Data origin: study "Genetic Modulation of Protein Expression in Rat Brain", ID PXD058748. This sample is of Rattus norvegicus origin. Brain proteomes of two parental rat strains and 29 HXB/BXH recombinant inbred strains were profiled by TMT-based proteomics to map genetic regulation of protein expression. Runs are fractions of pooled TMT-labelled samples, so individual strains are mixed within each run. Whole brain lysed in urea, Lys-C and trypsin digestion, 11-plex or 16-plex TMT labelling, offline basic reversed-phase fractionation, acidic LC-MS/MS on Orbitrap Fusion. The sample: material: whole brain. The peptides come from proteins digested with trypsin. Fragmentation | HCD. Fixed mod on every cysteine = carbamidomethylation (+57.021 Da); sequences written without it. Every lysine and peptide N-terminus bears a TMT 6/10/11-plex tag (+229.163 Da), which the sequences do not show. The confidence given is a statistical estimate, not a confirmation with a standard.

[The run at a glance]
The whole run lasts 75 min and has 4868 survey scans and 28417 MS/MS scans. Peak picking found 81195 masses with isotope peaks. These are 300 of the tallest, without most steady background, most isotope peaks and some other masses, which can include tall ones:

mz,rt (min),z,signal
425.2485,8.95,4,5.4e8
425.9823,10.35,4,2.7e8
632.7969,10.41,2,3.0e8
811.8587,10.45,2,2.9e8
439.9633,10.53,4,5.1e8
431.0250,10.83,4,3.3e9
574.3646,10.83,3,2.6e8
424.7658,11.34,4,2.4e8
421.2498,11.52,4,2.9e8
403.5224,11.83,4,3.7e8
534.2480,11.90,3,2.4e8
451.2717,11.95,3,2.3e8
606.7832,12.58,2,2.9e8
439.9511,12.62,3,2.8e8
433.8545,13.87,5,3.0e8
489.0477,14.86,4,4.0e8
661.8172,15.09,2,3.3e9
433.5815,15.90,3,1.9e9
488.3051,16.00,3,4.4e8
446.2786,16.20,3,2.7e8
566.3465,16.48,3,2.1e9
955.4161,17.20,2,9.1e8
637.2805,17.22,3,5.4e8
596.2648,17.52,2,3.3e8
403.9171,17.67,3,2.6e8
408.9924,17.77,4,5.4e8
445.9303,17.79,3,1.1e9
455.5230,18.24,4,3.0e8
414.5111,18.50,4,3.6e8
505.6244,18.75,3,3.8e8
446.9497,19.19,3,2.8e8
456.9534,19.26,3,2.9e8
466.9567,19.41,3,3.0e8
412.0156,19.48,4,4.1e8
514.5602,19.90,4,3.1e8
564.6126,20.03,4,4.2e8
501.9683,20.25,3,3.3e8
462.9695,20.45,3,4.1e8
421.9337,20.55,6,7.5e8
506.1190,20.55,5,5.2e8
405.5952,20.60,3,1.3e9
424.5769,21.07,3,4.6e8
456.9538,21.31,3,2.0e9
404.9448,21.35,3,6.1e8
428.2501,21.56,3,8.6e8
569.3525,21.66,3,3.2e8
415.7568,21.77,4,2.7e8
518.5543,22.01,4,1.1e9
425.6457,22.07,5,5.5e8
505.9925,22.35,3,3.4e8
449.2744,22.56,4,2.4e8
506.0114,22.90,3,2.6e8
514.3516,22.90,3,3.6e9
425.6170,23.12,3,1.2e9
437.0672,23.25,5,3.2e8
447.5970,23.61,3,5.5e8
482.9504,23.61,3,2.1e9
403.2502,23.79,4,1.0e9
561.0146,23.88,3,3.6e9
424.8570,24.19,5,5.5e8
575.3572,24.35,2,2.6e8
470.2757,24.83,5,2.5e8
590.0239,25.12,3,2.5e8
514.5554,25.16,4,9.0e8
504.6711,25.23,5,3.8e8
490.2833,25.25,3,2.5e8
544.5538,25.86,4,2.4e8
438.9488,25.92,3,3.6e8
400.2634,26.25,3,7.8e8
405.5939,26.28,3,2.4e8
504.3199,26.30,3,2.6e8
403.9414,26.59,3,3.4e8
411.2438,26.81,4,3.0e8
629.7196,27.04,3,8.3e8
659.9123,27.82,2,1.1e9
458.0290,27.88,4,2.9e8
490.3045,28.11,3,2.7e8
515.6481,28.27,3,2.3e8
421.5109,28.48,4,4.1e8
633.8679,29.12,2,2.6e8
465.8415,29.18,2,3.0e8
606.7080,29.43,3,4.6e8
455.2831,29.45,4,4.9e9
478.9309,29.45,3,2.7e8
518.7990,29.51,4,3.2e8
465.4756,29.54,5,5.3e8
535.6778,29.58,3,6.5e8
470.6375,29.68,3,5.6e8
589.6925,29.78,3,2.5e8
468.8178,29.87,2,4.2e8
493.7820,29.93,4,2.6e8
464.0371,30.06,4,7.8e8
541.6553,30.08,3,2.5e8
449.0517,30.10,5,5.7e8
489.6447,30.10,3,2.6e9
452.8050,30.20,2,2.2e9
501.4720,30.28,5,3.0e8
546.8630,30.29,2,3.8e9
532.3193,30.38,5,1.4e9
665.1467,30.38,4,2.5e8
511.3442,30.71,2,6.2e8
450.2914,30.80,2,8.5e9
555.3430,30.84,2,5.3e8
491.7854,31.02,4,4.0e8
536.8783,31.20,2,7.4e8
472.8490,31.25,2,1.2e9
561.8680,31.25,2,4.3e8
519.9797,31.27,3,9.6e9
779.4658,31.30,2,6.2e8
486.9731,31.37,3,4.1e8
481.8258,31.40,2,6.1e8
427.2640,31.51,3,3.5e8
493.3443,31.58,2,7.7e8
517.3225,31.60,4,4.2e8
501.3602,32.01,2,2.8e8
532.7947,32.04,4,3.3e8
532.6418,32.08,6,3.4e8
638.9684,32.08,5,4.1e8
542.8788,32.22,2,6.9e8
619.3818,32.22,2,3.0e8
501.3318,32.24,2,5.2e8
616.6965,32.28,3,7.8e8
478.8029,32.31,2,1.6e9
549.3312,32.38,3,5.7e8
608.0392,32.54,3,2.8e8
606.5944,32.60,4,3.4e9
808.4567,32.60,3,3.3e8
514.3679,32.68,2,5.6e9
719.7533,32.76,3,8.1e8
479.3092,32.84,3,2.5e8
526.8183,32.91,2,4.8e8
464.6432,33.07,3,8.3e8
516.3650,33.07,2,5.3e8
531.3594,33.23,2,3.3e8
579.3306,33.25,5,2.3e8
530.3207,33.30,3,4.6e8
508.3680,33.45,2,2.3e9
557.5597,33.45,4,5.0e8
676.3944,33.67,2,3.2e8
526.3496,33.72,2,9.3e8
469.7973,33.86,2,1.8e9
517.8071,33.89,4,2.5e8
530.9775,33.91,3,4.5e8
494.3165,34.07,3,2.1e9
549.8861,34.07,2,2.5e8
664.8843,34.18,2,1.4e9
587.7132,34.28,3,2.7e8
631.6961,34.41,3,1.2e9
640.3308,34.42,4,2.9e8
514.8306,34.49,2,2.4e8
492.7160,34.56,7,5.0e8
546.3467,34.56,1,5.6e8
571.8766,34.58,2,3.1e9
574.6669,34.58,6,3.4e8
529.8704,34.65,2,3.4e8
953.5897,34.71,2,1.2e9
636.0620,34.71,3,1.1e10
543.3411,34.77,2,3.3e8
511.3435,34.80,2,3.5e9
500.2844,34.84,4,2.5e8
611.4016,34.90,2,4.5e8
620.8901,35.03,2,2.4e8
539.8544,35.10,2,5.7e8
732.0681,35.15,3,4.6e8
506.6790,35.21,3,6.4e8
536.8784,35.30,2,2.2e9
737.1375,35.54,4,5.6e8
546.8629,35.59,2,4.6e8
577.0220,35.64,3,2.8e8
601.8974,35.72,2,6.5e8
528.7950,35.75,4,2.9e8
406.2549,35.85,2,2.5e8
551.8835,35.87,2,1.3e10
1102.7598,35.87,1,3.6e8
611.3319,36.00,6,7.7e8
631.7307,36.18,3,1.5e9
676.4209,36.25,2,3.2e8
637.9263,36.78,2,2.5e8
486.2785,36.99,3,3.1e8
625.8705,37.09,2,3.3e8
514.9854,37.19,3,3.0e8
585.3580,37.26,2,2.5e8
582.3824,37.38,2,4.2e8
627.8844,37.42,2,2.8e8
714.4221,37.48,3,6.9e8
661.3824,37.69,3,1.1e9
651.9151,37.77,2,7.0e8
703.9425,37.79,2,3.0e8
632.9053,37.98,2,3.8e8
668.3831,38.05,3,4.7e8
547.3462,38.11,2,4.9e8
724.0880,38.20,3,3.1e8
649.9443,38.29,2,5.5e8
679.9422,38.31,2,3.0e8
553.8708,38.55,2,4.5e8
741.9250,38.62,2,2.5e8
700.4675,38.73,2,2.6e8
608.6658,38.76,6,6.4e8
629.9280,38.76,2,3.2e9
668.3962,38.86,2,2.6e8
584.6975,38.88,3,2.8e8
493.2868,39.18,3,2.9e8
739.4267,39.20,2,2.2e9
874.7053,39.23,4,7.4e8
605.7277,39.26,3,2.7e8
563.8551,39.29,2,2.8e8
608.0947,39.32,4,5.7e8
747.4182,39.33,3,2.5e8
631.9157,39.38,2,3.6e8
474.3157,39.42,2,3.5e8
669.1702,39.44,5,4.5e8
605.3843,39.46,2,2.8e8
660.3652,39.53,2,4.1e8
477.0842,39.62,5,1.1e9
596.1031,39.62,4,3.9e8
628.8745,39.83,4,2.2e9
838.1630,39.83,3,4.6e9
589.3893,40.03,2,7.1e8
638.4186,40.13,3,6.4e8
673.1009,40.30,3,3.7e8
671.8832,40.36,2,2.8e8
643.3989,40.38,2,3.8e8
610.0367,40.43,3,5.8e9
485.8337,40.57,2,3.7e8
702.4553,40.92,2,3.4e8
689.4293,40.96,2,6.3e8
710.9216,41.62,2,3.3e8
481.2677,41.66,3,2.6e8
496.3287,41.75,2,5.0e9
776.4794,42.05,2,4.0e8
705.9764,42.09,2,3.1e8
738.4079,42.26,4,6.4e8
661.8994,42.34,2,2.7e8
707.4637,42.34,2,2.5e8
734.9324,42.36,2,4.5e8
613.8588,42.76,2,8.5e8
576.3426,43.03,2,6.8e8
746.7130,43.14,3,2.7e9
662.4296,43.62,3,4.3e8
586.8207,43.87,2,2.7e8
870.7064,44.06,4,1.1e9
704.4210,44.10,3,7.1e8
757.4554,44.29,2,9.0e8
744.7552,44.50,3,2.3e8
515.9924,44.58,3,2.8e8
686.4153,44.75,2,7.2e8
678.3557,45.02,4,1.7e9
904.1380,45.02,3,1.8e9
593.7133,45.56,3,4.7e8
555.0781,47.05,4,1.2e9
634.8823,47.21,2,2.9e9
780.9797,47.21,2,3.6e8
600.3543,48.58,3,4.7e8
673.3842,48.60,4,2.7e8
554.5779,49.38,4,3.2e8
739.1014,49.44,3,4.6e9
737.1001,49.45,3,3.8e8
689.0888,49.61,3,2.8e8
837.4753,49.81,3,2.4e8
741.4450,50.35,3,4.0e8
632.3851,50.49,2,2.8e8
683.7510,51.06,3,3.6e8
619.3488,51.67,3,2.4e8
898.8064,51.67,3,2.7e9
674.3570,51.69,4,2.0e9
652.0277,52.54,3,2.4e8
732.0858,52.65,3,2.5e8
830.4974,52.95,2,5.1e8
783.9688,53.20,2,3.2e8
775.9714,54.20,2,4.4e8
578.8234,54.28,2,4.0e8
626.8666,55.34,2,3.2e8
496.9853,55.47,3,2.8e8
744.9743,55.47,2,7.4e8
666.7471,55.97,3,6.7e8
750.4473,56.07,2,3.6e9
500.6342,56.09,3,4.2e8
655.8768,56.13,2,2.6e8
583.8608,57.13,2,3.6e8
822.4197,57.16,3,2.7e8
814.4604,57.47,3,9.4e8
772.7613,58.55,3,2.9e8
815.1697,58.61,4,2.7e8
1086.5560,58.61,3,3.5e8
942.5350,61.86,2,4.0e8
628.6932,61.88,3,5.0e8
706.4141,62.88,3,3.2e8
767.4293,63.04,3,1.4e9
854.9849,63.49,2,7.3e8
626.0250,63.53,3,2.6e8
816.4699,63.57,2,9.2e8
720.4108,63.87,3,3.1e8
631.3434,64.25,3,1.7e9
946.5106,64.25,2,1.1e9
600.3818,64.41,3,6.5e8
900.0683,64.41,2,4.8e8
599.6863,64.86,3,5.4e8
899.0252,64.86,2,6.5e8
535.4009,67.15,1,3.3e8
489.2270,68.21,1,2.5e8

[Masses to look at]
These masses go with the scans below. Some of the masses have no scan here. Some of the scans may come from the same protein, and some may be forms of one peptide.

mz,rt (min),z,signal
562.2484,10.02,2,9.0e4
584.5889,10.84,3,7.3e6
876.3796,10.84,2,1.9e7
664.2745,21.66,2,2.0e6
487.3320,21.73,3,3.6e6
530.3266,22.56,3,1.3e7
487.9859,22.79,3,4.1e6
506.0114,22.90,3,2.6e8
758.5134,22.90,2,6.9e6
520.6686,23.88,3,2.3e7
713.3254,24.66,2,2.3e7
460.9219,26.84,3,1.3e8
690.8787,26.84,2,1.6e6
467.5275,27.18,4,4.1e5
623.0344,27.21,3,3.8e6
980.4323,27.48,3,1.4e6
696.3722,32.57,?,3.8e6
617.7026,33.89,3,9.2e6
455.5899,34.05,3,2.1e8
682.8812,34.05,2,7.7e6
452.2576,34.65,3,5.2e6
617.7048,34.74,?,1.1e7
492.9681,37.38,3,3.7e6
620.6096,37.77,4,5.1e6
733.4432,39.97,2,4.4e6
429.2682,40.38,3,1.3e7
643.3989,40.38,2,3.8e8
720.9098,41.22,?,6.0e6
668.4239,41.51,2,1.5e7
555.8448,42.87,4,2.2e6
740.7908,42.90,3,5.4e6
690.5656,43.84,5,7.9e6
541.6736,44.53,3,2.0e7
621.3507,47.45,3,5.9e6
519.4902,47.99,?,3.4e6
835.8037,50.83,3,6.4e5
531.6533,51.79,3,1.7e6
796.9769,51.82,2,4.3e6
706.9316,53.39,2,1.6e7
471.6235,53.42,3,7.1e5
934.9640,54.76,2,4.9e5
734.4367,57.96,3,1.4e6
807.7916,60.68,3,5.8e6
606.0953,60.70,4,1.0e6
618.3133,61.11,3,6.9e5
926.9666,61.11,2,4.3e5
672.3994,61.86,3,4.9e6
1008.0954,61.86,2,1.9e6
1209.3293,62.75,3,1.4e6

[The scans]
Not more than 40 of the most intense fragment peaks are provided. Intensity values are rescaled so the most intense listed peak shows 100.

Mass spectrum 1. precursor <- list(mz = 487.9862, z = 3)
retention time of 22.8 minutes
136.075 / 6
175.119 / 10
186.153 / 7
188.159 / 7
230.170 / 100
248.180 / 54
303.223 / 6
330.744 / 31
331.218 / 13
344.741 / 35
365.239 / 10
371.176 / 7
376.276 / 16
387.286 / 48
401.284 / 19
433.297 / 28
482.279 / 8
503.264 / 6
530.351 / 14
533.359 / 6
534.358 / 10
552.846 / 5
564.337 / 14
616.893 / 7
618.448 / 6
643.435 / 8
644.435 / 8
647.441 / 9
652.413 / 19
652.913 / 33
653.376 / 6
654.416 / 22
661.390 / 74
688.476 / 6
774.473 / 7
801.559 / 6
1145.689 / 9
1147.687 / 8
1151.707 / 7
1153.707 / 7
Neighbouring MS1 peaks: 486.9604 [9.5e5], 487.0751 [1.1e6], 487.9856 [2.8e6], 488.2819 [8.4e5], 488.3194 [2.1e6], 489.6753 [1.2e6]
First choice: TKIPMGK
Match confidence: 0.99
Ion assignments:
ion	m/z
whole tag	230.170
a1	303.223
b1	331.218
b2++	344.741
y1	376.276
b3++	401.284
y2	433.297
y3	564.337
y4	661.390
b2	688.476
y5	774.473
b3	801.559

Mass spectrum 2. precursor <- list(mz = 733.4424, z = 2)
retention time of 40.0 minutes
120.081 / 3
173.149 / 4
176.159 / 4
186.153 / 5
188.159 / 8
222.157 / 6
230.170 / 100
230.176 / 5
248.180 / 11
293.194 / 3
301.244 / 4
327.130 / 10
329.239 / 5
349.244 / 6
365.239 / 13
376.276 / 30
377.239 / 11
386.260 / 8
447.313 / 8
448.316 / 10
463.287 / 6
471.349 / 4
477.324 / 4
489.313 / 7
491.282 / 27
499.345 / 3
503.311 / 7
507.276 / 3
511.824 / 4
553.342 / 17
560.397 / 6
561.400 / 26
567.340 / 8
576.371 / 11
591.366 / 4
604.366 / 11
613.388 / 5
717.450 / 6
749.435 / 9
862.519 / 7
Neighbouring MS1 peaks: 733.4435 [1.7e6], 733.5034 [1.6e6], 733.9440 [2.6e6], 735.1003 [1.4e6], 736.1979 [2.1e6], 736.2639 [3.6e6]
First choice: FNILGTNTK
Match confidence: 0.99
Ion assignments:
ion	m/z
immonium F	120.081
whole tag	230.170
a1	349.244
y1	376.276
b1	377.239
a2	463.287
y2	477.324
b2	491.282
a3	576.371
y3	591.366
b3	604.366
b4	717.450
y5	749.435
y6	862.519

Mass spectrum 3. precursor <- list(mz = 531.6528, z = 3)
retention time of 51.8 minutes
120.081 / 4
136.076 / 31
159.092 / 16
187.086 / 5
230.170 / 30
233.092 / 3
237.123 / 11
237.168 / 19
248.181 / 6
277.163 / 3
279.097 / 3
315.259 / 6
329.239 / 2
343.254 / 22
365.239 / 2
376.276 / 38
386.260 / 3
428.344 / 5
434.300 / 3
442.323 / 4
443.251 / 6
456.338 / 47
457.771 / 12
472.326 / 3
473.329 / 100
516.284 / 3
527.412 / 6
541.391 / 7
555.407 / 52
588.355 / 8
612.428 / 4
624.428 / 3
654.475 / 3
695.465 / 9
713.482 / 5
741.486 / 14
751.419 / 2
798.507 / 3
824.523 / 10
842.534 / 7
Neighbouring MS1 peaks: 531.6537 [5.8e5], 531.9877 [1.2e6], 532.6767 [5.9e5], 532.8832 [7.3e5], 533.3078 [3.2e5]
First choice: LLVWTYDPK
Match confidence: 0.99
Ion assignments:
ion	m/z
immonium Y	136.076
immonium W	159.092
whole tag	230.170
y2++	237.168
internal YD	279.097
a1	315.259
b1	343.254
y1	376.276
a2	428.344
b2	456.338
y2	473.329
a3	527.412
b3	555.407
y3	588.355
b4	741.486
y4	751.419
b5-H2O	824.523
b5	842.534

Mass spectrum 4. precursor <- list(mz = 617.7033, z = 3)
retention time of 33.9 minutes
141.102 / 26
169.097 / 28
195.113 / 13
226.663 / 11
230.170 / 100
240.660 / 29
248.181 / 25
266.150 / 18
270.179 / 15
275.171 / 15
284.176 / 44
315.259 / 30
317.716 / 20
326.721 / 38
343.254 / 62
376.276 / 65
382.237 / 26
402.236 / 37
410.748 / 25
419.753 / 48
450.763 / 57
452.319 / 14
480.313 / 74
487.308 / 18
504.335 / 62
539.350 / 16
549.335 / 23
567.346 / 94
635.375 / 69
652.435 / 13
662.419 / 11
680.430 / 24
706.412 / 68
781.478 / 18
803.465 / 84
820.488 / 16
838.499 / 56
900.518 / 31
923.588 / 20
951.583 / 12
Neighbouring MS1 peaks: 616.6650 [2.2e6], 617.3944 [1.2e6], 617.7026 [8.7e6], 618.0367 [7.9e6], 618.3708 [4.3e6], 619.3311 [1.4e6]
First choice: IHSITGLPPAMQK
Match confidence: 0.99
Ion assignments:
ion	m/z
internal PA-CO	141.102
internal PA	169.097
internal PP	195.113
whole tag	230.170
b2++	240.660
internal PPA	266.150
b3-H2O++	275.171
b3++	284.176
a1	315.259
b1	343.254
y1	376.276
b5-H2O++	382.237
y5++	402.236
b6-H2O++	410.748
b6++	419.753
y6++	450.763
a2	452.319
b2	480.313
y2-NH3	487.308
y2	504.335
a3	539.350
b3-H2O	549.335
b3	567.346
y3	635.375
a4	652.435
b4-H2O	662.419
b4	680.430
y4	706.412
b5	781.478
y5	803.465
b6-H2O	820.488
b6	838.499
y6	900.518
a7	923.588
b7	951.583

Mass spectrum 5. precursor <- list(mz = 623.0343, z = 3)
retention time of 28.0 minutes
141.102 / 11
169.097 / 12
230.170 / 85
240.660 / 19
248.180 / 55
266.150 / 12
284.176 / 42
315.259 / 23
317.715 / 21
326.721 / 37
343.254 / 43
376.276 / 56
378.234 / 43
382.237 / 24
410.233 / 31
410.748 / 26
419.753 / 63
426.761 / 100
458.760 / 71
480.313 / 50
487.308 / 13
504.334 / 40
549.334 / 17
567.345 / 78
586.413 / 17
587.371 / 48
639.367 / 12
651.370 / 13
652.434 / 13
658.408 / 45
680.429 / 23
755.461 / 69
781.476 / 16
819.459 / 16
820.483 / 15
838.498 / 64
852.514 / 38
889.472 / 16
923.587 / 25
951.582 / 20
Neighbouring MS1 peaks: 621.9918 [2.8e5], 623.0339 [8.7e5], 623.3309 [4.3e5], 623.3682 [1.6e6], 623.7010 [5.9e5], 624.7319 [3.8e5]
Relative to scan 4, the neutral mass is about 15.99 Da heavier. Shared peaks include that scan's b3++, b4, b5, b6, b6++, b7, y1 and y2. Shifted by that mass, divided by the ion's charge: scan 4's y3 to 651.370, y5 to 819.459, y5++ to 410.233, y6++ to 458.760.
First choice: IHSITGLPPAM[Oxidation]QK
Match confidence: 0.99
Ion assignments:
ion	m/z
internal PA-CO	141.102
internal PA	169.097
whole tag	230.170
b2++	240.660
internal PPA	266.150
b3++	284.176
a1	315.259
b1	343.254
y1	376.276
y5-CH4SO++	378.234
b5-H2O++	382.237
y5++	410.233
b6-H2O++	410.748
b6++	419.753
y6-CH4SO++	426.761
y6++	458.760
b2	480.313
y2-NH3	487.308
y2	504.334
b3-H2O	549.334
b3	567.345
y3-CH4SO	587.371
y3	651.370
a4	652.434
y4-CH4SO	658.408
b4	680.429
y5-CH4SO	755.461
b5	781.476
y5	819.459
b6-H2O	820.483
b6	838.498
y6-CH4SO	852.514
a7	923.587
b7	951.582

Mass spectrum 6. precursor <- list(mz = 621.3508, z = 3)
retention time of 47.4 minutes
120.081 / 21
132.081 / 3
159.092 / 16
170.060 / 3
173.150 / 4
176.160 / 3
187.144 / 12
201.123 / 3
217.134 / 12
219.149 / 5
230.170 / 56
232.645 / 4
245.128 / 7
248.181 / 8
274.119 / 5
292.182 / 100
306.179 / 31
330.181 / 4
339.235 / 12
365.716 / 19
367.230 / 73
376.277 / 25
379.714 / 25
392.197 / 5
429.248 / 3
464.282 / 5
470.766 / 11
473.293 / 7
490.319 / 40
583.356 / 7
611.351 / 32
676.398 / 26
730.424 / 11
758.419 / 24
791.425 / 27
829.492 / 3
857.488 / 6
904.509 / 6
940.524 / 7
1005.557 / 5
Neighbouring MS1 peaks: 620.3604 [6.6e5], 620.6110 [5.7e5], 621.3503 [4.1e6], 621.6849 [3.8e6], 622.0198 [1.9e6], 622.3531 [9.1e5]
First choice: HPFFVTIDWNK
Match confidence: 0.99
Ion assignments:
ion	m/z
immonium F	120.081
immonium W	159.092
internal VT	201.123
internal PF-CO	217.134
whole tag	230.170
b2++	232.645
internal PF	245.128
b3++	306.179
a1	339.235
b1	367.230
y1	376.277
b4++	379.714
internal PFF	392.197
b5++	429.248
b2	464.282
b6-H2O++	470.766
y2-NH3	473.293
y2	490.319
a3	583.356
b3	611.351
y3	676.398
a4	730.424
b4	758.419
y4	791.425
a5	829.492
b5	857.488
y5	904.509
b6-H2O	940.524
y6	1005.557

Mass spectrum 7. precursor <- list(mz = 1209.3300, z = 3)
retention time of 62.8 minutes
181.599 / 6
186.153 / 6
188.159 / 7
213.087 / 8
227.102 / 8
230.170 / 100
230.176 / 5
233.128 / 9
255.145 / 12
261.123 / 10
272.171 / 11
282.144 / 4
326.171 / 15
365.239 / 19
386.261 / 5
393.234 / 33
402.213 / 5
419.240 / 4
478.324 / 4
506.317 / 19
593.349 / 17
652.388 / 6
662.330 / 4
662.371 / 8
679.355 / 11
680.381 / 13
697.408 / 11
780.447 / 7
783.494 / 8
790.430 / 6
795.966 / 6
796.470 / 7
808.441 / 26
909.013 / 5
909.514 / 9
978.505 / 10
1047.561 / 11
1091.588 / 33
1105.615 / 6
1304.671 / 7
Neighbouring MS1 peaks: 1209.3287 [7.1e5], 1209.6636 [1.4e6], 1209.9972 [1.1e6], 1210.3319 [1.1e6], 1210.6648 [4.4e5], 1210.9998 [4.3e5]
First choice: YLSSQPSIQKPEVFFLPDLPTTPYFPR
Match confidence: 0.99
Ion assignments:
ion	m/z
internal PD	213.087
internal PE	227.102
whole tag	230.170
internal PY-CO	233.128
y2-NH3	255.145
internal PY	261.123
y2	272.171
internal PEV	326.171
a1	365.239
b1	393.234
y3-NH3	402.213
y3	419.240
a2	478.324
b2	506.317
b3	593.349
a4	652.388
y5-NH3	662.330
b4-H2O	662.371
y5	679.355
b4	680.381
a5	780.447
internal PSIQK	783.494
b5-H2O	790.430
b10++	795.966
b10++ iso1	796.470
b5	808.441
b12++	909.013
b12++ iso1	909.514
y8	978.505
y9	1091.588
b8	1105.615

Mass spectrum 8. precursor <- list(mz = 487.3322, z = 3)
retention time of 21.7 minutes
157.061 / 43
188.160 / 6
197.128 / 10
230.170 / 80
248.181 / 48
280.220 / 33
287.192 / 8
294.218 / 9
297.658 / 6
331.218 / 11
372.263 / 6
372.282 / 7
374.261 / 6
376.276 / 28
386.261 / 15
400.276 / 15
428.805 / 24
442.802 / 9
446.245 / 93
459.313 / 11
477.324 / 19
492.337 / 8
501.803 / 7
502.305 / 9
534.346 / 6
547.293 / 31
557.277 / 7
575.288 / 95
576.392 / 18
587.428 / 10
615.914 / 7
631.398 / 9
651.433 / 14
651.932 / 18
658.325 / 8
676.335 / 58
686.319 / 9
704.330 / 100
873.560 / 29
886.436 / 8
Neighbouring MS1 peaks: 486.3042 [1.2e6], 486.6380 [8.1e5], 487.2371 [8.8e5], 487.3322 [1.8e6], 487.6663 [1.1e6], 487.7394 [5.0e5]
First choice: KPSIVTK
Match confidence: 0.99
Ion assignments:
ion	m/z
whole tag	230.170
b1++	294.218
y1	376.276
b3++	386.261
b4++	442.802
y2-H2O	459.313
y2	477.324
b5++	492.337
b6-NH3++	534.346
y3	576.392
b1	587.428
y6	873.560

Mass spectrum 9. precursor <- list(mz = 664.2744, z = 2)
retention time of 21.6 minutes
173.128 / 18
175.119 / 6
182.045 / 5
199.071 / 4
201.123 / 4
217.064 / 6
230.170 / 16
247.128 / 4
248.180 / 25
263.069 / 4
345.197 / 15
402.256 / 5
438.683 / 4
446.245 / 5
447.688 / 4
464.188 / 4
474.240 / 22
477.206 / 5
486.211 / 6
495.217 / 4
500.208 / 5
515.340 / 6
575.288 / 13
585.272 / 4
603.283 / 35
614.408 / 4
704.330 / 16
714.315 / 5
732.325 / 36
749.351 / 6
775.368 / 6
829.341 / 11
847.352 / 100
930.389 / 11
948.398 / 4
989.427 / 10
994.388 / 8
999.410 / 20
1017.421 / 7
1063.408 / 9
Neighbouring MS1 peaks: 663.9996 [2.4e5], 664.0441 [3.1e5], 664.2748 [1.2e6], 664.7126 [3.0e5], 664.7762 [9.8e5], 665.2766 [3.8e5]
First choice: DEEEDM[Oxidation]SLD
Match confidence: 0.99
Ion assignments:
ion	m/z
internal SL-CO	173.128
internal SL	201.123
whole tag	230.170
y2	247.128
internal DM[Oxidation]	263.069
b1	345.197
a2	446.245
b2	474.240
a3	575.288
b3-H2O	585.272
b3	603.283
a4	704.330
b4-H2O	714.315
b4	732.325
b5-H2O	829.341
b5	847.352
b6-CH4SO	930.389
b6	994.388
b7-CH4SO	1017.421
b7-H2O	1063.408

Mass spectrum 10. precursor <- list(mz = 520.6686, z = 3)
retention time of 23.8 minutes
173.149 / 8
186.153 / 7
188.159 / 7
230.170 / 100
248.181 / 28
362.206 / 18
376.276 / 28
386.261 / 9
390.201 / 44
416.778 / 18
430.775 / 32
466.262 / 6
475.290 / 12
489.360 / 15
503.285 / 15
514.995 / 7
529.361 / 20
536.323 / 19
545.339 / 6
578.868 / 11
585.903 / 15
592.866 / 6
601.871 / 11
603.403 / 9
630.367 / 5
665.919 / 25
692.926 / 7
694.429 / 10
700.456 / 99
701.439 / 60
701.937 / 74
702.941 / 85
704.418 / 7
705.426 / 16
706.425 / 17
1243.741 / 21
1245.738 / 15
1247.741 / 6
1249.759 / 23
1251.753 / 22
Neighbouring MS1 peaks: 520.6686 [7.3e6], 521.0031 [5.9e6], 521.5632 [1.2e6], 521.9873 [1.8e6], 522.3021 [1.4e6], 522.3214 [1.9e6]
First choice: CIKPNLK
Match confidence: 0.99
Ion assignments:
ion	m/z
whole tag	230.170
a1	362.206
y1	376.276
b1	390.201
b3++	430.775
a2	475.290
y2	489.360
b2	503.285
p-NH3+++	514.995
y5++	529.361
b5++	536.323
y6++	585.903
b6++	592.866
y3	603.403
y4	700.456

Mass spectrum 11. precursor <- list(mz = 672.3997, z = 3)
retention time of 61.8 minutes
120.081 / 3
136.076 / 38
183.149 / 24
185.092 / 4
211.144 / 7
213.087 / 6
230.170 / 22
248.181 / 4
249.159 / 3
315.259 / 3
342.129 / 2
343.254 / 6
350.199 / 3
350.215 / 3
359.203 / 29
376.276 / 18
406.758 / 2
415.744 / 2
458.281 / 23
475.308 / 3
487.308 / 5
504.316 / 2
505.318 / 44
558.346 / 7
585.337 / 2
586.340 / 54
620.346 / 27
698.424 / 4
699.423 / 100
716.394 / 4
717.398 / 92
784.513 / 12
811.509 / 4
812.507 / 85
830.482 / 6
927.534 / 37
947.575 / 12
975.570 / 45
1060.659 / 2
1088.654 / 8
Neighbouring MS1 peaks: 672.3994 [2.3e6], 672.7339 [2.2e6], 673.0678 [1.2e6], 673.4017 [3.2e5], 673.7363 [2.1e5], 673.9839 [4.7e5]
First choice: LDQLIYIPLPDEK
Match confidence: 0.99
Ion assignments:
ion	m/z
immonium Y	136.076
internal IP-CO	183.149
internal PD-CO	185.092
internal IP	211.144
internal PD	213.087
whole tag	230.170
a1	315.259
internal PDE	342.129
b1	343.254
y4-H2O++	350.199
y4++	359.203
y1	376.276
y5++	415.744
b2	458.281
y2-H2O	487.308
y2	505.318
a3	558.346
b3	586.340
y3	620.346
b4	699.423
y4	717.398
a5	784.513
b5	812.507
y5	830.482
y6	927.534
a6	947.575
b6	975.570
a7	1060.659
b7	1088.654

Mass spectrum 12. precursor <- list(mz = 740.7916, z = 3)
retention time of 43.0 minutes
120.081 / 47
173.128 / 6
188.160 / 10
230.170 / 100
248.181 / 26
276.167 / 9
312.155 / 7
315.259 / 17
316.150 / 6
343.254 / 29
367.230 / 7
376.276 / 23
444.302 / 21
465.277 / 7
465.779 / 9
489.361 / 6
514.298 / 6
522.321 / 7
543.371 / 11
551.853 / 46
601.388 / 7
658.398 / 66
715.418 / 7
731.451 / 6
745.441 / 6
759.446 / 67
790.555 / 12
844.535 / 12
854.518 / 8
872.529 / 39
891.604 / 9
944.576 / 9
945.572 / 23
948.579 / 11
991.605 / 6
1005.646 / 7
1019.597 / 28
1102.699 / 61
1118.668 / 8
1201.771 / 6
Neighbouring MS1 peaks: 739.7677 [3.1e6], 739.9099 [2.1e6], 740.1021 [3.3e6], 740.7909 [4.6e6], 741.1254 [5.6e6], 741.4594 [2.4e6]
First choice: LTVDTIFVPNTGKK
Match confidence: 0.99
Ion assignments:
ion	m/z
immonium F	120.081
whole tag	230.170
a1	315.259
internal TVD	316.150
b1	343.254
y1	376.276
b2	444.302
b3	543.371
y6++	551.853
y7++	601.388
b4	658.398
a5	731.451
b5	759.446
y3	790.555
a6	844.535
b6-H2O	854.518
b6	872.529
y4	891.604
a7	991.605
y5	1005.646
b7	1019.597
y6	1102.699
b8	1118.668
y7	1201.771

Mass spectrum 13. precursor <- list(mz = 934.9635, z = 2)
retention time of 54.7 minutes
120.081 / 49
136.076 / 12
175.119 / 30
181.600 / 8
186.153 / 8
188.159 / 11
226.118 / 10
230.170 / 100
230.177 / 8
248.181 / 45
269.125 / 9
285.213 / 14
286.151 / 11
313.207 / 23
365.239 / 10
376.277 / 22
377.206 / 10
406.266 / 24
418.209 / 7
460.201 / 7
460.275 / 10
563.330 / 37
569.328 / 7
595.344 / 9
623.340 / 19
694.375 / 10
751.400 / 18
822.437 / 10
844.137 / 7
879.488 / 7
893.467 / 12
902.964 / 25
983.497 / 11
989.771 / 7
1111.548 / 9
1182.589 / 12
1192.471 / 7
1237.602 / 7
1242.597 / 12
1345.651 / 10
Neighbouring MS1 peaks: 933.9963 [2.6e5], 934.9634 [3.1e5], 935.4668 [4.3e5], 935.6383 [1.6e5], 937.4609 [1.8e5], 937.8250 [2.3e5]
First choice: M[Oxidation]FYAGAAFSDFLQR
Match confidence: 0.99
Ion assignments:
ion	m/z
immonium F	120.081
immonium Y	136.076
y1	175.119
whole tag	230.170
y2-NH3	286.151
b1	377.206
b2-CH4SO	460.275
y4	563.330
b3-CH4SO	623.340
b4-CH4SO	694.375
b5-CH4SO	751.400
b6-CH4SO	822.437
b7-CH4SO	893.467
p-CH4SO++	902.964
y8	983.497
y10	1111.548
y11	1182.589
b10-CH4SO	1242.597
y12	1345.651

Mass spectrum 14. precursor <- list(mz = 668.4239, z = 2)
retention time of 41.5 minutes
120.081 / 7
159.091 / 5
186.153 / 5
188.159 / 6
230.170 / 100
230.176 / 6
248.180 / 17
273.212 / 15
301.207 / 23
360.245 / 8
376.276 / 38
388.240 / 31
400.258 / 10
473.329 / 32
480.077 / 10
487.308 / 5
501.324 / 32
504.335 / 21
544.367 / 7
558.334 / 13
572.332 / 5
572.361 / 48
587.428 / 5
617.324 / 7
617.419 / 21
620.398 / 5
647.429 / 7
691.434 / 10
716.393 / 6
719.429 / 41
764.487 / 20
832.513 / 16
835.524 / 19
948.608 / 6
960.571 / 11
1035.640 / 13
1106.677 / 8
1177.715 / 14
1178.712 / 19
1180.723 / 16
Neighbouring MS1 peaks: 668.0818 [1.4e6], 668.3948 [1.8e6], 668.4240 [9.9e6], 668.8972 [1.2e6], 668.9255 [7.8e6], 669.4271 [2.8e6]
First choice: ASLAFLQK
Match confidence: 0.99
Ion assignments:
ion	m/z
immonium F	120.081
whole tag	230.170
a1	273.212
b1	301.207
a2	360.245
y1	376.276
b2	388.240
a3	473.329
y2-NH3	487.308
b3	501.324
y2	504.335
a4	544.367
b4	572.361
y3	617.419
a5	691.434
b5	719.429
y4	764.487
b6	832.513
y5	835.524
y6	948.608
b7	960.571
y7	1035.640

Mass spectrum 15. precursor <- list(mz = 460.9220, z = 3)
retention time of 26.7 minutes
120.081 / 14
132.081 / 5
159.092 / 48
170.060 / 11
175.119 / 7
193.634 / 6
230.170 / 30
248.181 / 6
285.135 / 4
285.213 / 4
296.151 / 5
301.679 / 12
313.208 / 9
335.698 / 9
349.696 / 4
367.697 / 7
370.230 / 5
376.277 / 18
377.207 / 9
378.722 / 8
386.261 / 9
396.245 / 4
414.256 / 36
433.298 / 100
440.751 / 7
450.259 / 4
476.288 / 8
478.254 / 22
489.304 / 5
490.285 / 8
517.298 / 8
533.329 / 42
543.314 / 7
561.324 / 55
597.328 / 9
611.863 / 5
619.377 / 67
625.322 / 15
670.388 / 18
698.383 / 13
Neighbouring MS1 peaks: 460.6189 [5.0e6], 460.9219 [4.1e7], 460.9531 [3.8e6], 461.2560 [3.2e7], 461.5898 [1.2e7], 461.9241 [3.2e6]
First choice: M[Oxidation]TFHWGK
Match confidence: 0.99
Ion assignments:
ion	m/z
immonium F	120.081
immonium W	159.092
whole tag	230.170
internal FH	285.135
y3-NH3++	301.679
y1	376.277
b1	377.207
y4++	378.722
b2-CH4SO	414.256
y2	433.298
a2	450.259
b2	478.254
b3-CH4SO	561.324
a3	597.328
y3	619.377
b3	625.322
b4-CH4SO	698.383

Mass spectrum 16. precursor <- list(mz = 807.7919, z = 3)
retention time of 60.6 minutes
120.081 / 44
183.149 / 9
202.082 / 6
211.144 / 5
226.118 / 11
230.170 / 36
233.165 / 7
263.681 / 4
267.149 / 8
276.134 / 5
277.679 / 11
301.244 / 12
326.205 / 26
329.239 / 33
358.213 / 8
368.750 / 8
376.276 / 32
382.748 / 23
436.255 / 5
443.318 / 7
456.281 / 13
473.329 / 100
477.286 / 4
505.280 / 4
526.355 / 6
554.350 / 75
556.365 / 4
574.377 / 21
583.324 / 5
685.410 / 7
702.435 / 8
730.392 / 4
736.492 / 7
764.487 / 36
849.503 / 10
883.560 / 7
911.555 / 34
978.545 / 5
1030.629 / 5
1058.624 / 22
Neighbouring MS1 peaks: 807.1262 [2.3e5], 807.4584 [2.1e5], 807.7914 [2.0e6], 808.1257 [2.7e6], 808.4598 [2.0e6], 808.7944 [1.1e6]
First choice: VPQPLFFINSAEFQTPK
Match confidence: 0.99
Ion assignments:
ion	m/z
immonium F	120.081
internal PL-CO	183.149
internal NS	202.082
internal PL	211.144
internal PQ	226.118
whole tag	230.170
internal FQ	276.134
a1	301.244
b1	329.239
internal PLF	358.213
y1	376.276
internal PQPL	436.255
y2	473.329
internal PLFF	505.280
a3	526.355
b3	554.350
y3-H2O	556.365
y3	574.377
internal PQPLF	583.324
y4-NH3	685.410
y4	702.435
internal PQPLFF	730.392
a5	736.492
b5	764.487
y5	849.503
a6	883.560
b6	911.555
y6	978.545
a7	1030.629
b7	1058.624

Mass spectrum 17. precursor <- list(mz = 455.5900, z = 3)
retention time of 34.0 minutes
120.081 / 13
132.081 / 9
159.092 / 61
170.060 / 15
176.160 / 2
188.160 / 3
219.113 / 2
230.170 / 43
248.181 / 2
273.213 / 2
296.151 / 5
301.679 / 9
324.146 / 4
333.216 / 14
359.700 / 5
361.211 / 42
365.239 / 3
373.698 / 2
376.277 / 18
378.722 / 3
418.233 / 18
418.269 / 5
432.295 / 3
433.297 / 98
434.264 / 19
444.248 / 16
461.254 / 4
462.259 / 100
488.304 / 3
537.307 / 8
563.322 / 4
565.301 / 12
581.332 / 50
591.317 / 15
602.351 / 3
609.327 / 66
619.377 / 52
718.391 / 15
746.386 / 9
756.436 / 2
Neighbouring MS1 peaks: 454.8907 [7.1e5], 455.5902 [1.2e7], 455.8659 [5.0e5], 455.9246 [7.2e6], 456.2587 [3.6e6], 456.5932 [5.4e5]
Compared with scan 15, this peptide measures about 16.00 Da lighter. Shared peaks include scan 15's y1, y2, y3 and y4++. Moved by the same mass: scan 15's b1 to 361.211, b2 to 462.259, b3 to 609.327.
First choice: MTFHWGK
Match confidence: 0.99
Ion assignments:
ion	m/z
immonium F	120.081
immonium W	159.092
whole tag	230.170
internal HW-CO	296.151
y3-NH3++	301.679
internal HW	324.146
a1	333.216
b1	361.211
b4++	373.698
y1	376.277
y4++	378.722
y2	433.297
a2	434.264
b2-H2O	444.248
b2	462.259
a3	581.332
b3-H2O	591.317
y3-NH3	602.351
b3	609.327
y3	619.377
a4	718.391
b4	746.386
y4	756.436

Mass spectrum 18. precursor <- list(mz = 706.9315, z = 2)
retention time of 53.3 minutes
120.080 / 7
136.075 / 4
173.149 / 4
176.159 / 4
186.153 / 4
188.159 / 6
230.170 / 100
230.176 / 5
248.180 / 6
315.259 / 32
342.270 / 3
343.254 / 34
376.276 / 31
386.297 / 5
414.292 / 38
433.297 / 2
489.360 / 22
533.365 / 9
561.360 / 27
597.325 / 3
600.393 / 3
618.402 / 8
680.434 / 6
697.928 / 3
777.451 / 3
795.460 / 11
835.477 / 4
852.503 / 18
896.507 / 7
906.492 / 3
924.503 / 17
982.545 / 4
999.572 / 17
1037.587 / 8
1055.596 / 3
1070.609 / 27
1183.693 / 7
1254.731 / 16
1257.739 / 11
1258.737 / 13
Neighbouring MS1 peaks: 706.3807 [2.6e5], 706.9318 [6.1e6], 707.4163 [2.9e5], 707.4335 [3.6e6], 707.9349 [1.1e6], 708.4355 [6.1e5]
First choice: IAFFSELK
Match confidence: 0.99
Ion assignments:
ion	m/z
immonium F	120.080
whole tag	230.170
a1	315.259
b1	343.254
y1	376.276
a2	386.297
b2	414.292
y2	489.360
a3	533.365
b3	561.360
y3-H2O	600.393
y3	618.402
p-H2O++	697.928
b5-H2O	777.451
b5	795.460
y5-NH3	835.477
y5	852.503
a6	896.507
b6-H2O	906.492
b6	924.503
y6-NH3	982.545
y6	999.572
b7	1037.587
y7	1070.609

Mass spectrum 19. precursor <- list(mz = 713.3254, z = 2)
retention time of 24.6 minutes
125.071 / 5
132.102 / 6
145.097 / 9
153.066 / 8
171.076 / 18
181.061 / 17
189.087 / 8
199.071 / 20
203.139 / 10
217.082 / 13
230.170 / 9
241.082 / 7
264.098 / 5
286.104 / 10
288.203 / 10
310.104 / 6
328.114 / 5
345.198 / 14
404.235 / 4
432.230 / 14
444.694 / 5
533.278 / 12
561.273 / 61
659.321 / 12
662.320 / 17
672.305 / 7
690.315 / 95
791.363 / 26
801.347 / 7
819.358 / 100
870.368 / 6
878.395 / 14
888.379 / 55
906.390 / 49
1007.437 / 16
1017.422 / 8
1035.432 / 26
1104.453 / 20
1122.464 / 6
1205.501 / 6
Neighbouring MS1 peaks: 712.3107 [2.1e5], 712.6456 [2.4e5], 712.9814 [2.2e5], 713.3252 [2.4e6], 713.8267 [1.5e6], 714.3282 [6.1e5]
First choice: DSEEESESTAL
Match confidence: 0.99
Ion assignments:
ion	m/z
y1	132.102
internal ST-H2O	171.076
internal ST	189.087
internal SE-H2O	199.071
y2	203.139
internal SE	217.082
whole tag	230.170
b1	345.198
a2	404.235
b2	432.230
a3	533.278
b3	561.273
a4	662.320
b4-H2O	672.305
b4	690.315
a5	791.363
b5-H2O	801.347
b5	819.358
a6	878.395
b6-H2O	888.379
b6	906.390
a7	1007.437
b7-H2O	1017.422
b7	1035.432
b8-H2O	1104.453
b8	1122.464
b9-H2O	1205.501

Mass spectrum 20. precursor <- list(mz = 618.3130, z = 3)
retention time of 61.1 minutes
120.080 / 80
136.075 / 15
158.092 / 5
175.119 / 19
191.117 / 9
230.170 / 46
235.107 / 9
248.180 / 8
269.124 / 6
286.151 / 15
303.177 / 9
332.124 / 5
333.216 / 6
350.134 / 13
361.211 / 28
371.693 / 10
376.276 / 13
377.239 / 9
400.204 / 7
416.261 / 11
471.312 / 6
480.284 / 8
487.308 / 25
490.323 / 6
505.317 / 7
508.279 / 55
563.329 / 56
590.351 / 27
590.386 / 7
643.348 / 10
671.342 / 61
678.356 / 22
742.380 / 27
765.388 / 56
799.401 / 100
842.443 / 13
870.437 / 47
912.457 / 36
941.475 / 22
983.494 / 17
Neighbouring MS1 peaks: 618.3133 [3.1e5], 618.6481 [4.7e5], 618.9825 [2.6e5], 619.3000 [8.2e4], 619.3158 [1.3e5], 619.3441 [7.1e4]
Against scan 13, the neutral mass is about 16.00 Da lighter. Shared peaks include that scan's y1, y4 and y8. Shifted by that mass: scan 13's b1 to 361.211.
First choice: MFYAGAAFSDFLQR
Match confidence: 0.99
Ion assignments:
ion	m/z
immonium F	120.080
immonium Y	136.075
y1-NH3	158.092
y1	175.119
whole tag	230.170
internal YA	235.107
y2-NH3	286.151
y2	303.177
internal FSD-H2O	332.124
a1	333.216
internal FSD	350.134
b1	361.211
y3	416.261
a2	480.284
b2	508.279
y4	563.329
a3	643.348
b3	671.342
y5	678.356
b4	742.380
y6	765.388
b5	799.401
a6	842.443
b6	870.437
y7	912.457
b7	941.475
y8	983.494

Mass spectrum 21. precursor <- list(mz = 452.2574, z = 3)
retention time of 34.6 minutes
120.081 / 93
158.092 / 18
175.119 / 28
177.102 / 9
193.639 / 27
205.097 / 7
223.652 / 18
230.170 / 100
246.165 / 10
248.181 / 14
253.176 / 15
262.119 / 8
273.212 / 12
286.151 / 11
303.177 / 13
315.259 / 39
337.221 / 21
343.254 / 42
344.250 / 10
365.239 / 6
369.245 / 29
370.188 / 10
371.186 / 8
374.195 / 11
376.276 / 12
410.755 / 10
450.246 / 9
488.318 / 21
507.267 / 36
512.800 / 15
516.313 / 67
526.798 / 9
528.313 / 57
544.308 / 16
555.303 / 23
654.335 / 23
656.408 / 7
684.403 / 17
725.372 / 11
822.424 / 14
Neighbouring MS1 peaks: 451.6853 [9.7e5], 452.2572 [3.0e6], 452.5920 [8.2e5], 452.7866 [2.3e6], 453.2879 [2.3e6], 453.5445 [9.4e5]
First choice: RFPAFGFGAR
Match confidence: 0.99
Ion assignments:
ion	m/z
immonium F	120.081
y1-NH3	158.092
y1	175.119
internal FG-CO	177.102
b1++	193.639
internal FG	205.097
whole tag	230.170
internal GFG	262.119
y3-NH3	286.151
y3	303.177
y4	450.246
y5	507.267
b2-NH3	516.313
b7++	526.798
b8++	555.303
y6	654.335
b4-NH3	684.403
y7	725.372
y8	822.424

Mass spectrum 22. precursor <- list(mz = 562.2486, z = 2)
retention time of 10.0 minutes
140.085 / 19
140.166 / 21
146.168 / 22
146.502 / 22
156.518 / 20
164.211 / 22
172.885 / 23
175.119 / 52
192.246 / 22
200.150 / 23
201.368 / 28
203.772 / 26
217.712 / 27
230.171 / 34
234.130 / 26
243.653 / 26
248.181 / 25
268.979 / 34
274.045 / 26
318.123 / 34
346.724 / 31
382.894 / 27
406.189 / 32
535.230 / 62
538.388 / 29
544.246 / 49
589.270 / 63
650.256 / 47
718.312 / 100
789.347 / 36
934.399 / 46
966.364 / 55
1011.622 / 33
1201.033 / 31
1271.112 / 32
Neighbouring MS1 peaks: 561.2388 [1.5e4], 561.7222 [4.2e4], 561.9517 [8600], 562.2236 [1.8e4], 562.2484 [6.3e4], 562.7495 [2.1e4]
First choice: EDDEACR
Match confidence: 0.99
Ion assignments:
ion	m/z
y1	175.119
whole tag	230.171
y2-NH3	318.123
y3	406.189
y4	535.230
b3	589.270
y5	650.256
b4	718.312
b5	789.347

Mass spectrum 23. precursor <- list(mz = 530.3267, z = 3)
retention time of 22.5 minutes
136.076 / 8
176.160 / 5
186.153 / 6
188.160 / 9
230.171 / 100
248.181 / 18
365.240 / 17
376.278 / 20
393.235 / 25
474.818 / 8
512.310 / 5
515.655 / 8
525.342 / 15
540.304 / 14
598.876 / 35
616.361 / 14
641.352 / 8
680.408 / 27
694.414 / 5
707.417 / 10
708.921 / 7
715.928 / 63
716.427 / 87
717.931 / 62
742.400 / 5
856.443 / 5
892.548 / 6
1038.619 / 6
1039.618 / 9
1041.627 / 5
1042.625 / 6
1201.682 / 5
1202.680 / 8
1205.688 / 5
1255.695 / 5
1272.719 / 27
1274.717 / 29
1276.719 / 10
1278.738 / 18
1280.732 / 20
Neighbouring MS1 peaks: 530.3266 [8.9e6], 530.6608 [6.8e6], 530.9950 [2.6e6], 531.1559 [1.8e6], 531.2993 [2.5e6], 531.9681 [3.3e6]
First choice: YFTTNKK
Match confidence: 0.99
Ion assignments:
ion	m/z
immonium Y	136.076
whole tag	230.171
a1	365.240
y1	376.278
b1	393.235
y4++	474.818
a2	512.310
y5++	525.342
b2	540.304
y6++	598.876
b3	641.352
b4	742.400
b5	856.443

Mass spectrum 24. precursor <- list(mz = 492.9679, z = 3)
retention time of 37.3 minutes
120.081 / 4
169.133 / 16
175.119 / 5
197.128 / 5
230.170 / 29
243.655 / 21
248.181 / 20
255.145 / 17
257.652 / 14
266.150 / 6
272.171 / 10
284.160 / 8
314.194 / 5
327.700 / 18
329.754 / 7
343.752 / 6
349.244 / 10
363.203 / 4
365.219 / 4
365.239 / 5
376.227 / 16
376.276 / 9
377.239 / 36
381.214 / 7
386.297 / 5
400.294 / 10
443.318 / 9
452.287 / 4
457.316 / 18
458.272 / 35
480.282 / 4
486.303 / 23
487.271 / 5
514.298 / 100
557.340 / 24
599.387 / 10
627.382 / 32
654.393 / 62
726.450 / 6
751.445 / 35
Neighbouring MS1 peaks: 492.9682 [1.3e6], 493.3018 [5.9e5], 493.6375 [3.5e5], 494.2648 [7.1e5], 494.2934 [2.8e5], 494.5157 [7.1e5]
First choice: FHLVPPVSVPR
Match confidence: 0.99
Ion assignments:
ion	m/z
immonium F	120.081
internal VP-CO	169.133
y1	175.119
internal VP	197.128
whole tag	230.170
y2-NH3	255.145
b2++	257.652
internal PVS-H2O	266.150
y2	272.171
internal PVS	284.160
b3++	314.194
y6++	327.700
a1	349.244
y7++	376.227
b1	377.239
internal PPVS	381.214
y4	458.272
internal PPVSV	480.282
a2	486.303
b2	514.298
y5	557.340
a3	599.387
b3	627.382
y6	654.393
b4	726.450
y7	751.445

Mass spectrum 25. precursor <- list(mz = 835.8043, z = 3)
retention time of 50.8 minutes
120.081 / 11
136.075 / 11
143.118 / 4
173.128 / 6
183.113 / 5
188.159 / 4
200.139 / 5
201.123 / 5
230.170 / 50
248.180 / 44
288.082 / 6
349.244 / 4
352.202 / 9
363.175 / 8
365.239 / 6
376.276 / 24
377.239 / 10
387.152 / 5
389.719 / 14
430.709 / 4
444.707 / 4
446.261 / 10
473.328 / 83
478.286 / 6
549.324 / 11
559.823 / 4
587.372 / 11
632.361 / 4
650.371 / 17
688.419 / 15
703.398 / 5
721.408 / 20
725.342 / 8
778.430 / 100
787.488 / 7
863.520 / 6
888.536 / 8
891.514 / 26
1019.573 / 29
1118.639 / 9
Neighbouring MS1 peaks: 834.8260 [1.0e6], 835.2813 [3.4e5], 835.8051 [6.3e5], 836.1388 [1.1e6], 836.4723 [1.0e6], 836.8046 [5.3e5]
First choice: FTATAGIQVVGDDLTVTNPK
Match confidence: 0.99
Ion assignments:
ion	m/z
immonium F	120.081
internal TV-CO	173.128
internal TV-H2O	183.113
internal TV	201.123
whole tag	230.170
internal GDD	288.082
a1	349.244
y1	376.276
b1	377.239
internal VGDD	387.152
y2	473.328
b2	478.286
b3	549.324
y3	587.372
b4-H2O	632.361
b4	650.371
y4	688.419
b5-H2O	703.398
b5	721.408
b6	778.430
y5	787.488
a7	863.520
y6	888.536
b7	891.514
b8	1019.573
b9	1118.639

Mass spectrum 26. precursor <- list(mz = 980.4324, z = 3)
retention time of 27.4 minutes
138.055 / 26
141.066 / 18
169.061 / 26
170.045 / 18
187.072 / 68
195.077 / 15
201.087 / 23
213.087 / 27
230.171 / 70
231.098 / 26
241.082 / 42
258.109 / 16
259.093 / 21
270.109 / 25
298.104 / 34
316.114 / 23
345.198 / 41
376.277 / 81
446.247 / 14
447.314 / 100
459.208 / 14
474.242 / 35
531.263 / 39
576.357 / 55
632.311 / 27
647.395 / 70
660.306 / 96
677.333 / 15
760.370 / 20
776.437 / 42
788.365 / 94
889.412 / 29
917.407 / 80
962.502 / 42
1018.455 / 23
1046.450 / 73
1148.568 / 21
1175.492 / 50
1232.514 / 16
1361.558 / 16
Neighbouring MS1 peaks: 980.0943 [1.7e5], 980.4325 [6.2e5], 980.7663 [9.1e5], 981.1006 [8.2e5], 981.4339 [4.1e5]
First choice: DEGEQEEEGETEAEGEGEEAEAK
Match confidence: 0.99
Ion assignments:
ion	m/z
internal EG-H2O	169.061
internal EG	187.072
internal EA	201.087
internal ET-H2O	213.087
whole tag	230.171
internal ET	231.098
internal EE-H2O	241.082
internal EQ	258.109
internal EE	259.093
internal EGE-H2O	298.104
internal EGE	316.114
b1	345.198
y1	376.277
a2	446.247
y2	447.314
b2	474.242
b3	531.263
y3	576.357
a4	632.311
y4	647.395
b4	660.306
a5	760.370
y5	776.437
b5	788.365
a6	889.412
b6	917.407
y7	962.502
a7	1018.455
b7	1046.450
y9	1148.568
b8	1175.492
b9	1232.514
b10	1361.558

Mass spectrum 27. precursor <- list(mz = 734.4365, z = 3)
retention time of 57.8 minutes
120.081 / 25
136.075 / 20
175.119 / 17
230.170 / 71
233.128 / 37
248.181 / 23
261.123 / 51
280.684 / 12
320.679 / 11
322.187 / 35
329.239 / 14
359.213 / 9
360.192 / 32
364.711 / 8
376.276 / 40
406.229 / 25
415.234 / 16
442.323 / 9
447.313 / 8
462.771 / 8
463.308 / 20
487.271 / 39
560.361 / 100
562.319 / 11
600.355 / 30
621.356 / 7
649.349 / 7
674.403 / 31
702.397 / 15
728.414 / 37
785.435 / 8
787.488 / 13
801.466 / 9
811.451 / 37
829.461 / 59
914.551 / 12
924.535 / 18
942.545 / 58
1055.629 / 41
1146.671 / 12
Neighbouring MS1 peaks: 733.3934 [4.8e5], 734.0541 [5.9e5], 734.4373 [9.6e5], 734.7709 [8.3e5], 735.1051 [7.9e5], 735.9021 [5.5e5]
First choice: EQLQTLIPYVLNPSK
Match confidence: 0.99
Ion assignments:
ion	m/z
immonium Y	136.075
whole tag	230.170
internal PY-CO	233.128
internal PY	261.123
y3++	280.684
b1	359.213
internal PYV	360.192
y1	376.276
y2	463.308
b2	487.271
y3	560.361
b3	600.355
y4	674.403
b4	728.414
y5	787.488
a5	801.466
b5-H2O	811.451
b5	829.461
a6	914.551
b6-H2O	924.535
b6	942.545
b7	1055.629
y8	1146.671

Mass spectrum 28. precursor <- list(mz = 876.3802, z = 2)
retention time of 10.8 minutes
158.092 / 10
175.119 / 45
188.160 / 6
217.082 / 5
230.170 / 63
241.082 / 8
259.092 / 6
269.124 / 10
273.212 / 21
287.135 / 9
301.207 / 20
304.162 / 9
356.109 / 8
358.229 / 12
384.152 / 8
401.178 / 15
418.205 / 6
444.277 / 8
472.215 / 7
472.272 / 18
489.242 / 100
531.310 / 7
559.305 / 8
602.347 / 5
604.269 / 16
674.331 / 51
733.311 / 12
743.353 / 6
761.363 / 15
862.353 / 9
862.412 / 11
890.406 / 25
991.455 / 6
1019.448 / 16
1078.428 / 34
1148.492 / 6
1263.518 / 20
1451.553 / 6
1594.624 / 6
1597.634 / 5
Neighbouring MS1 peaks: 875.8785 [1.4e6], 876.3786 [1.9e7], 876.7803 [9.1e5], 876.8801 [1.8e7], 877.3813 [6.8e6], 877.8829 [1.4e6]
First choice: AGNSDSEEEDANER
Match confidence: 0.99
Ion assignments:
ion	m/z
y1-NH3	158.092
y1	175.119
internal SE	217.082
whole tag	230.170
internal EE-H2O	241.082
internal EE	259.092
a1	273.212
y2-NH3	287.135
b1	301.207
y2	304.162
b2	358.229
y3-NH3	401.178
y3	418.205
a3	444.277
y4-NH3	472.215
b3	472.272
y4	489.242
a4	531.310
b4	559.305
y5	604.269
b5	674.331
y6	733.311
b6-H2O	743.353
b6	761.363
y7	862.353
a7	862.412
b7	890.406
a8	991.455
b8	1019.448
y9	1078.428
b9	1148.492
b10	1263.518
y13	1451.553

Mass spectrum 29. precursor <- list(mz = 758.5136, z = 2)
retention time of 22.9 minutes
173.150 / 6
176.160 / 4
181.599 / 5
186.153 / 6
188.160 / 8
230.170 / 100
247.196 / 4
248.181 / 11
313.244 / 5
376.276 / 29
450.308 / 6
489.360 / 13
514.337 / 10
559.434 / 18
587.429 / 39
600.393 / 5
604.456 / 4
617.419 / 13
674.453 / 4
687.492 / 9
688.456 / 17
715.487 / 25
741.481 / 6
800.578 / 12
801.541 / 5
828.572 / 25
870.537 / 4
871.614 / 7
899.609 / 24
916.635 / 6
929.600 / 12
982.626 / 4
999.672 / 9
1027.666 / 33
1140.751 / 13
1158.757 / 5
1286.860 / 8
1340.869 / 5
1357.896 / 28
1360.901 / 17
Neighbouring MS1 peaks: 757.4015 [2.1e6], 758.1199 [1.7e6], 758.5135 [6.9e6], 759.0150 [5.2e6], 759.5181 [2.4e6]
First choice: KQLAQIK
Match confidence: 0.98
Ion assignments:
ion	m/z
whole tag	230.170
y1	376.276
b4++	450.308
y2	489.360
b5++	514.337
a1	559.434
b1	587.429
y3-NH3	600.393
y3	617.419
a2	687.492
y4	688.456
b2	715.487
a3	800.578
y5	801.541
b3	828.572
a4	871.614
b4	899.609
y6	929.600
a5	999.672
b5	1027.666
b6	1140.751

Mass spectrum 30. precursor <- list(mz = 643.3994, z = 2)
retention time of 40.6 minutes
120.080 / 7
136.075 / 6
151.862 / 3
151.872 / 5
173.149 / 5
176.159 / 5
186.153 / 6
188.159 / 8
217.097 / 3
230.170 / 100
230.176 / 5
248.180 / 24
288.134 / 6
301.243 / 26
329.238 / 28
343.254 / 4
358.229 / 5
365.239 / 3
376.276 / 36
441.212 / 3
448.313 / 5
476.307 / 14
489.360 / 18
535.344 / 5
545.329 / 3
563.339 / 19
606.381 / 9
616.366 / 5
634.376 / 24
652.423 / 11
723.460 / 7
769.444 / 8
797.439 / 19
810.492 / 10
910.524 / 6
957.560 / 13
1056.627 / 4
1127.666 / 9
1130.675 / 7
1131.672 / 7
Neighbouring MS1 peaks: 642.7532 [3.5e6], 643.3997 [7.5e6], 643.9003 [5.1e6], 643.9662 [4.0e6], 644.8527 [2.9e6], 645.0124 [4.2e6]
First choice: VFSAYIK
Match confidence: 0.99
Ion assignments:
ion	m/z
immonium F	120.080
immonium Y	136.075
whole tag	230.170
a1	301.243
b1	329.238
y1	376.276
a2	448.313
b2	476.307
y2	489.360
a3	535.344
b3-H2O	545.329
b3	563.339
a4	606.381
b4-H2O	616.366
b4	634.376
y3	652.423
y4	723.460
a5	769.444
b5	797.439
y5	810.492
b6	910.524
y6	957.560

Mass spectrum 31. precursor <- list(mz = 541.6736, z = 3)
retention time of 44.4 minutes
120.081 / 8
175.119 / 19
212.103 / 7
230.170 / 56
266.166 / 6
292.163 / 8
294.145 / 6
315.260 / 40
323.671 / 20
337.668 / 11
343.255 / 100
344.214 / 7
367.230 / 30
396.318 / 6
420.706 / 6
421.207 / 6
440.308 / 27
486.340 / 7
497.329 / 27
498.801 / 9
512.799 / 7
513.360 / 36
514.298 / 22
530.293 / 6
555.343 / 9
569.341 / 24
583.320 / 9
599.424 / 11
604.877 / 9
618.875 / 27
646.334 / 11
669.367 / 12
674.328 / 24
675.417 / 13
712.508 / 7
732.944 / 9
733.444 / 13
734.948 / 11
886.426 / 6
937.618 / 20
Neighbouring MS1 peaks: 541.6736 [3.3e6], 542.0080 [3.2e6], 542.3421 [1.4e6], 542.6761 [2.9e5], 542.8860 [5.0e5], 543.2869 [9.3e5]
First choice: NWRPQLLVLVR
Match confidence: 0.99
Ion assignments:
ion	m/z
y1	175.119
whole tag	230.170
b1	344.214
y4	486.340
b6++	512.799
b2	530.293
b7++	569.341
y5	599.424
b8++	618.875
b3-NH3	669.367
b9++	675.417
y6	712.508
y8	937.618

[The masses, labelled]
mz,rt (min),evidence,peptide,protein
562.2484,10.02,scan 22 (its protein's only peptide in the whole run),EDDEACR,Nudt13 (rests on one peptide)
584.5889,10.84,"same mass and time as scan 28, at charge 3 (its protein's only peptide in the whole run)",AGNSDSEEEDANER,Washc2 (rests on one peptide)
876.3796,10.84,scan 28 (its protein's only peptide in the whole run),AGNSDSEEEDANER,Washc2 (rests on one peptide)
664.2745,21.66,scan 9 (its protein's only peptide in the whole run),DEEEDM[Oxidation]SLD,Adrm1 (rests on one peptide)
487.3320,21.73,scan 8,KPSIVTK,Atrx
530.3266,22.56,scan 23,YFTTNKK,Ap2b1
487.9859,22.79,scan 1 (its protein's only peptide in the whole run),TKIPMGK,Lias (rests on one peptide)
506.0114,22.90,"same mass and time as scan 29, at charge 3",KQLAQIK,Vcp
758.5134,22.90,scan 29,KQLAQIK,Vcp
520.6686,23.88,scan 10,CIKPNLK,Myo6
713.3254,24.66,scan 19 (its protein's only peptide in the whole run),DSEEESESTAL,Arhgap44 (rests on one peptide)
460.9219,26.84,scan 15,M[Oxidation]TFHWGK,Ptprz1
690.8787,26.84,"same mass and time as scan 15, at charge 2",M[Oxidation]TFHWGK,Ptprz1
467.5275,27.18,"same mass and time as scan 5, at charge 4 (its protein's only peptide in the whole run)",IHSITGLPPAM[Oxidation]QK,Ubfd1 (rests on one peptide)
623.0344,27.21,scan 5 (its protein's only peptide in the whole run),IHSITGLPPAM[Oxidation]QK,Ubfd1 (rests on one peptide)
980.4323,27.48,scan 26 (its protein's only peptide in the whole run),DEGEQEEEGETEAEGEGEEAEAK,Nefm (rests on one peptide)
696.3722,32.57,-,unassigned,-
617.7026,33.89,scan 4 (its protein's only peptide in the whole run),IHSITGLPPAMQK,Ubfd1 (rests on one peptide)
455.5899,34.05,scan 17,MTFHWGK,Ptprz1
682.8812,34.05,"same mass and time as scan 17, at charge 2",MTFHWGK,Ptprz1
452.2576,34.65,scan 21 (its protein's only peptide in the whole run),RFPAFGFGAR,Cpne6 (rests on one peptide)
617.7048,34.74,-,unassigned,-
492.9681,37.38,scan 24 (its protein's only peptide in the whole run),FHLVPPVSVPR,Pitpnm3 (rests on one peptide)
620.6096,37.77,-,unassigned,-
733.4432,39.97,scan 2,FNILGTNTK,Stat3
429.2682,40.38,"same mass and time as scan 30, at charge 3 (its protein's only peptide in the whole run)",VFSAYIK,Arpc1a (rests on one peptide)
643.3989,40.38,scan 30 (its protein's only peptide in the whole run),VFSAYIK,Arpc1a (rests on one peptide)
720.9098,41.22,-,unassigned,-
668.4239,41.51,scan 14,ASLAFLQK,Pla2g7
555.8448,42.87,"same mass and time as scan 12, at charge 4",LTVDTIFVPNTGKK,Vdac3
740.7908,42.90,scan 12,LTVDTIFVPNTGKK,Vdac3
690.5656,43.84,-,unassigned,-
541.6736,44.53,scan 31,NWRPQLLVLVR,Slc12a5
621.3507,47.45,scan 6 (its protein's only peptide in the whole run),HPFFVTIDWNK,Rps6ka2 (rests on one peptide)
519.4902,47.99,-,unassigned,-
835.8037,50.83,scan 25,FTATAGIQVVGDDLTVTNPK,Eno1
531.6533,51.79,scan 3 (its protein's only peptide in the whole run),LLVWTYDPK,Tubgcp3 (rests on one peptide)
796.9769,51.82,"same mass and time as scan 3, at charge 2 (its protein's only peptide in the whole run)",LLVWTYDPK,Tubgcp3 (rests on one peptide)
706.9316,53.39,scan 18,IAFFSELK,Trappc11
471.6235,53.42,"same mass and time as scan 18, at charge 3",IAFFSELK,Trappc11
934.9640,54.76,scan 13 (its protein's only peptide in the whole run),M[Oxidation]FYAGAAFSDFLQR,Dgki (rests on one peptide)
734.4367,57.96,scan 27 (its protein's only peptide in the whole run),EQLQTLIPYVLNPSK,Atl3 (rests on one peptide)
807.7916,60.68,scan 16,VPQPLFFINSAEFQTPK,Pla2g7
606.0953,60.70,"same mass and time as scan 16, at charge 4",VPQPLFFINSAEFQTPK,Pla2g7
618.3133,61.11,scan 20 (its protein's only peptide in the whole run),MFYAGAAFSDFLQR,Dgki (rests on one peptide)
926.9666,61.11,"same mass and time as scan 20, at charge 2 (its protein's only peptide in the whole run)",MFYAGAAFSDFLQR,Dgki (rests on one peptide)
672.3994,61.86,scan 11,LDQLIYIPLPDEK,Vcp
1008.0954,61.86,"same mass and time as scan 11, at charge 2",LDQLIYIPLPDEK,Vcp
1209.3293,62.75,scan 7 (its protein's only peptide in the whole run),YLSSQPSIQKPEVFFLPDLPTTPYFPR,Asphd2 (rests on one peptide)

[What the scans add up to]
- Scans 11 and 29: 2 peptides of Transitional endoplasmic reticulum ATPase (Vcp, P46462). These scans cover residues 211-217 and 639-651 of its 806 residues.
- Scans 14 and 16: 2 peptides of Platelet-activating factor acetylhydrolase (Pla2g7, A0A8I6GE94). These scans cover residues 326-342 and 403-410 of its 457 residues.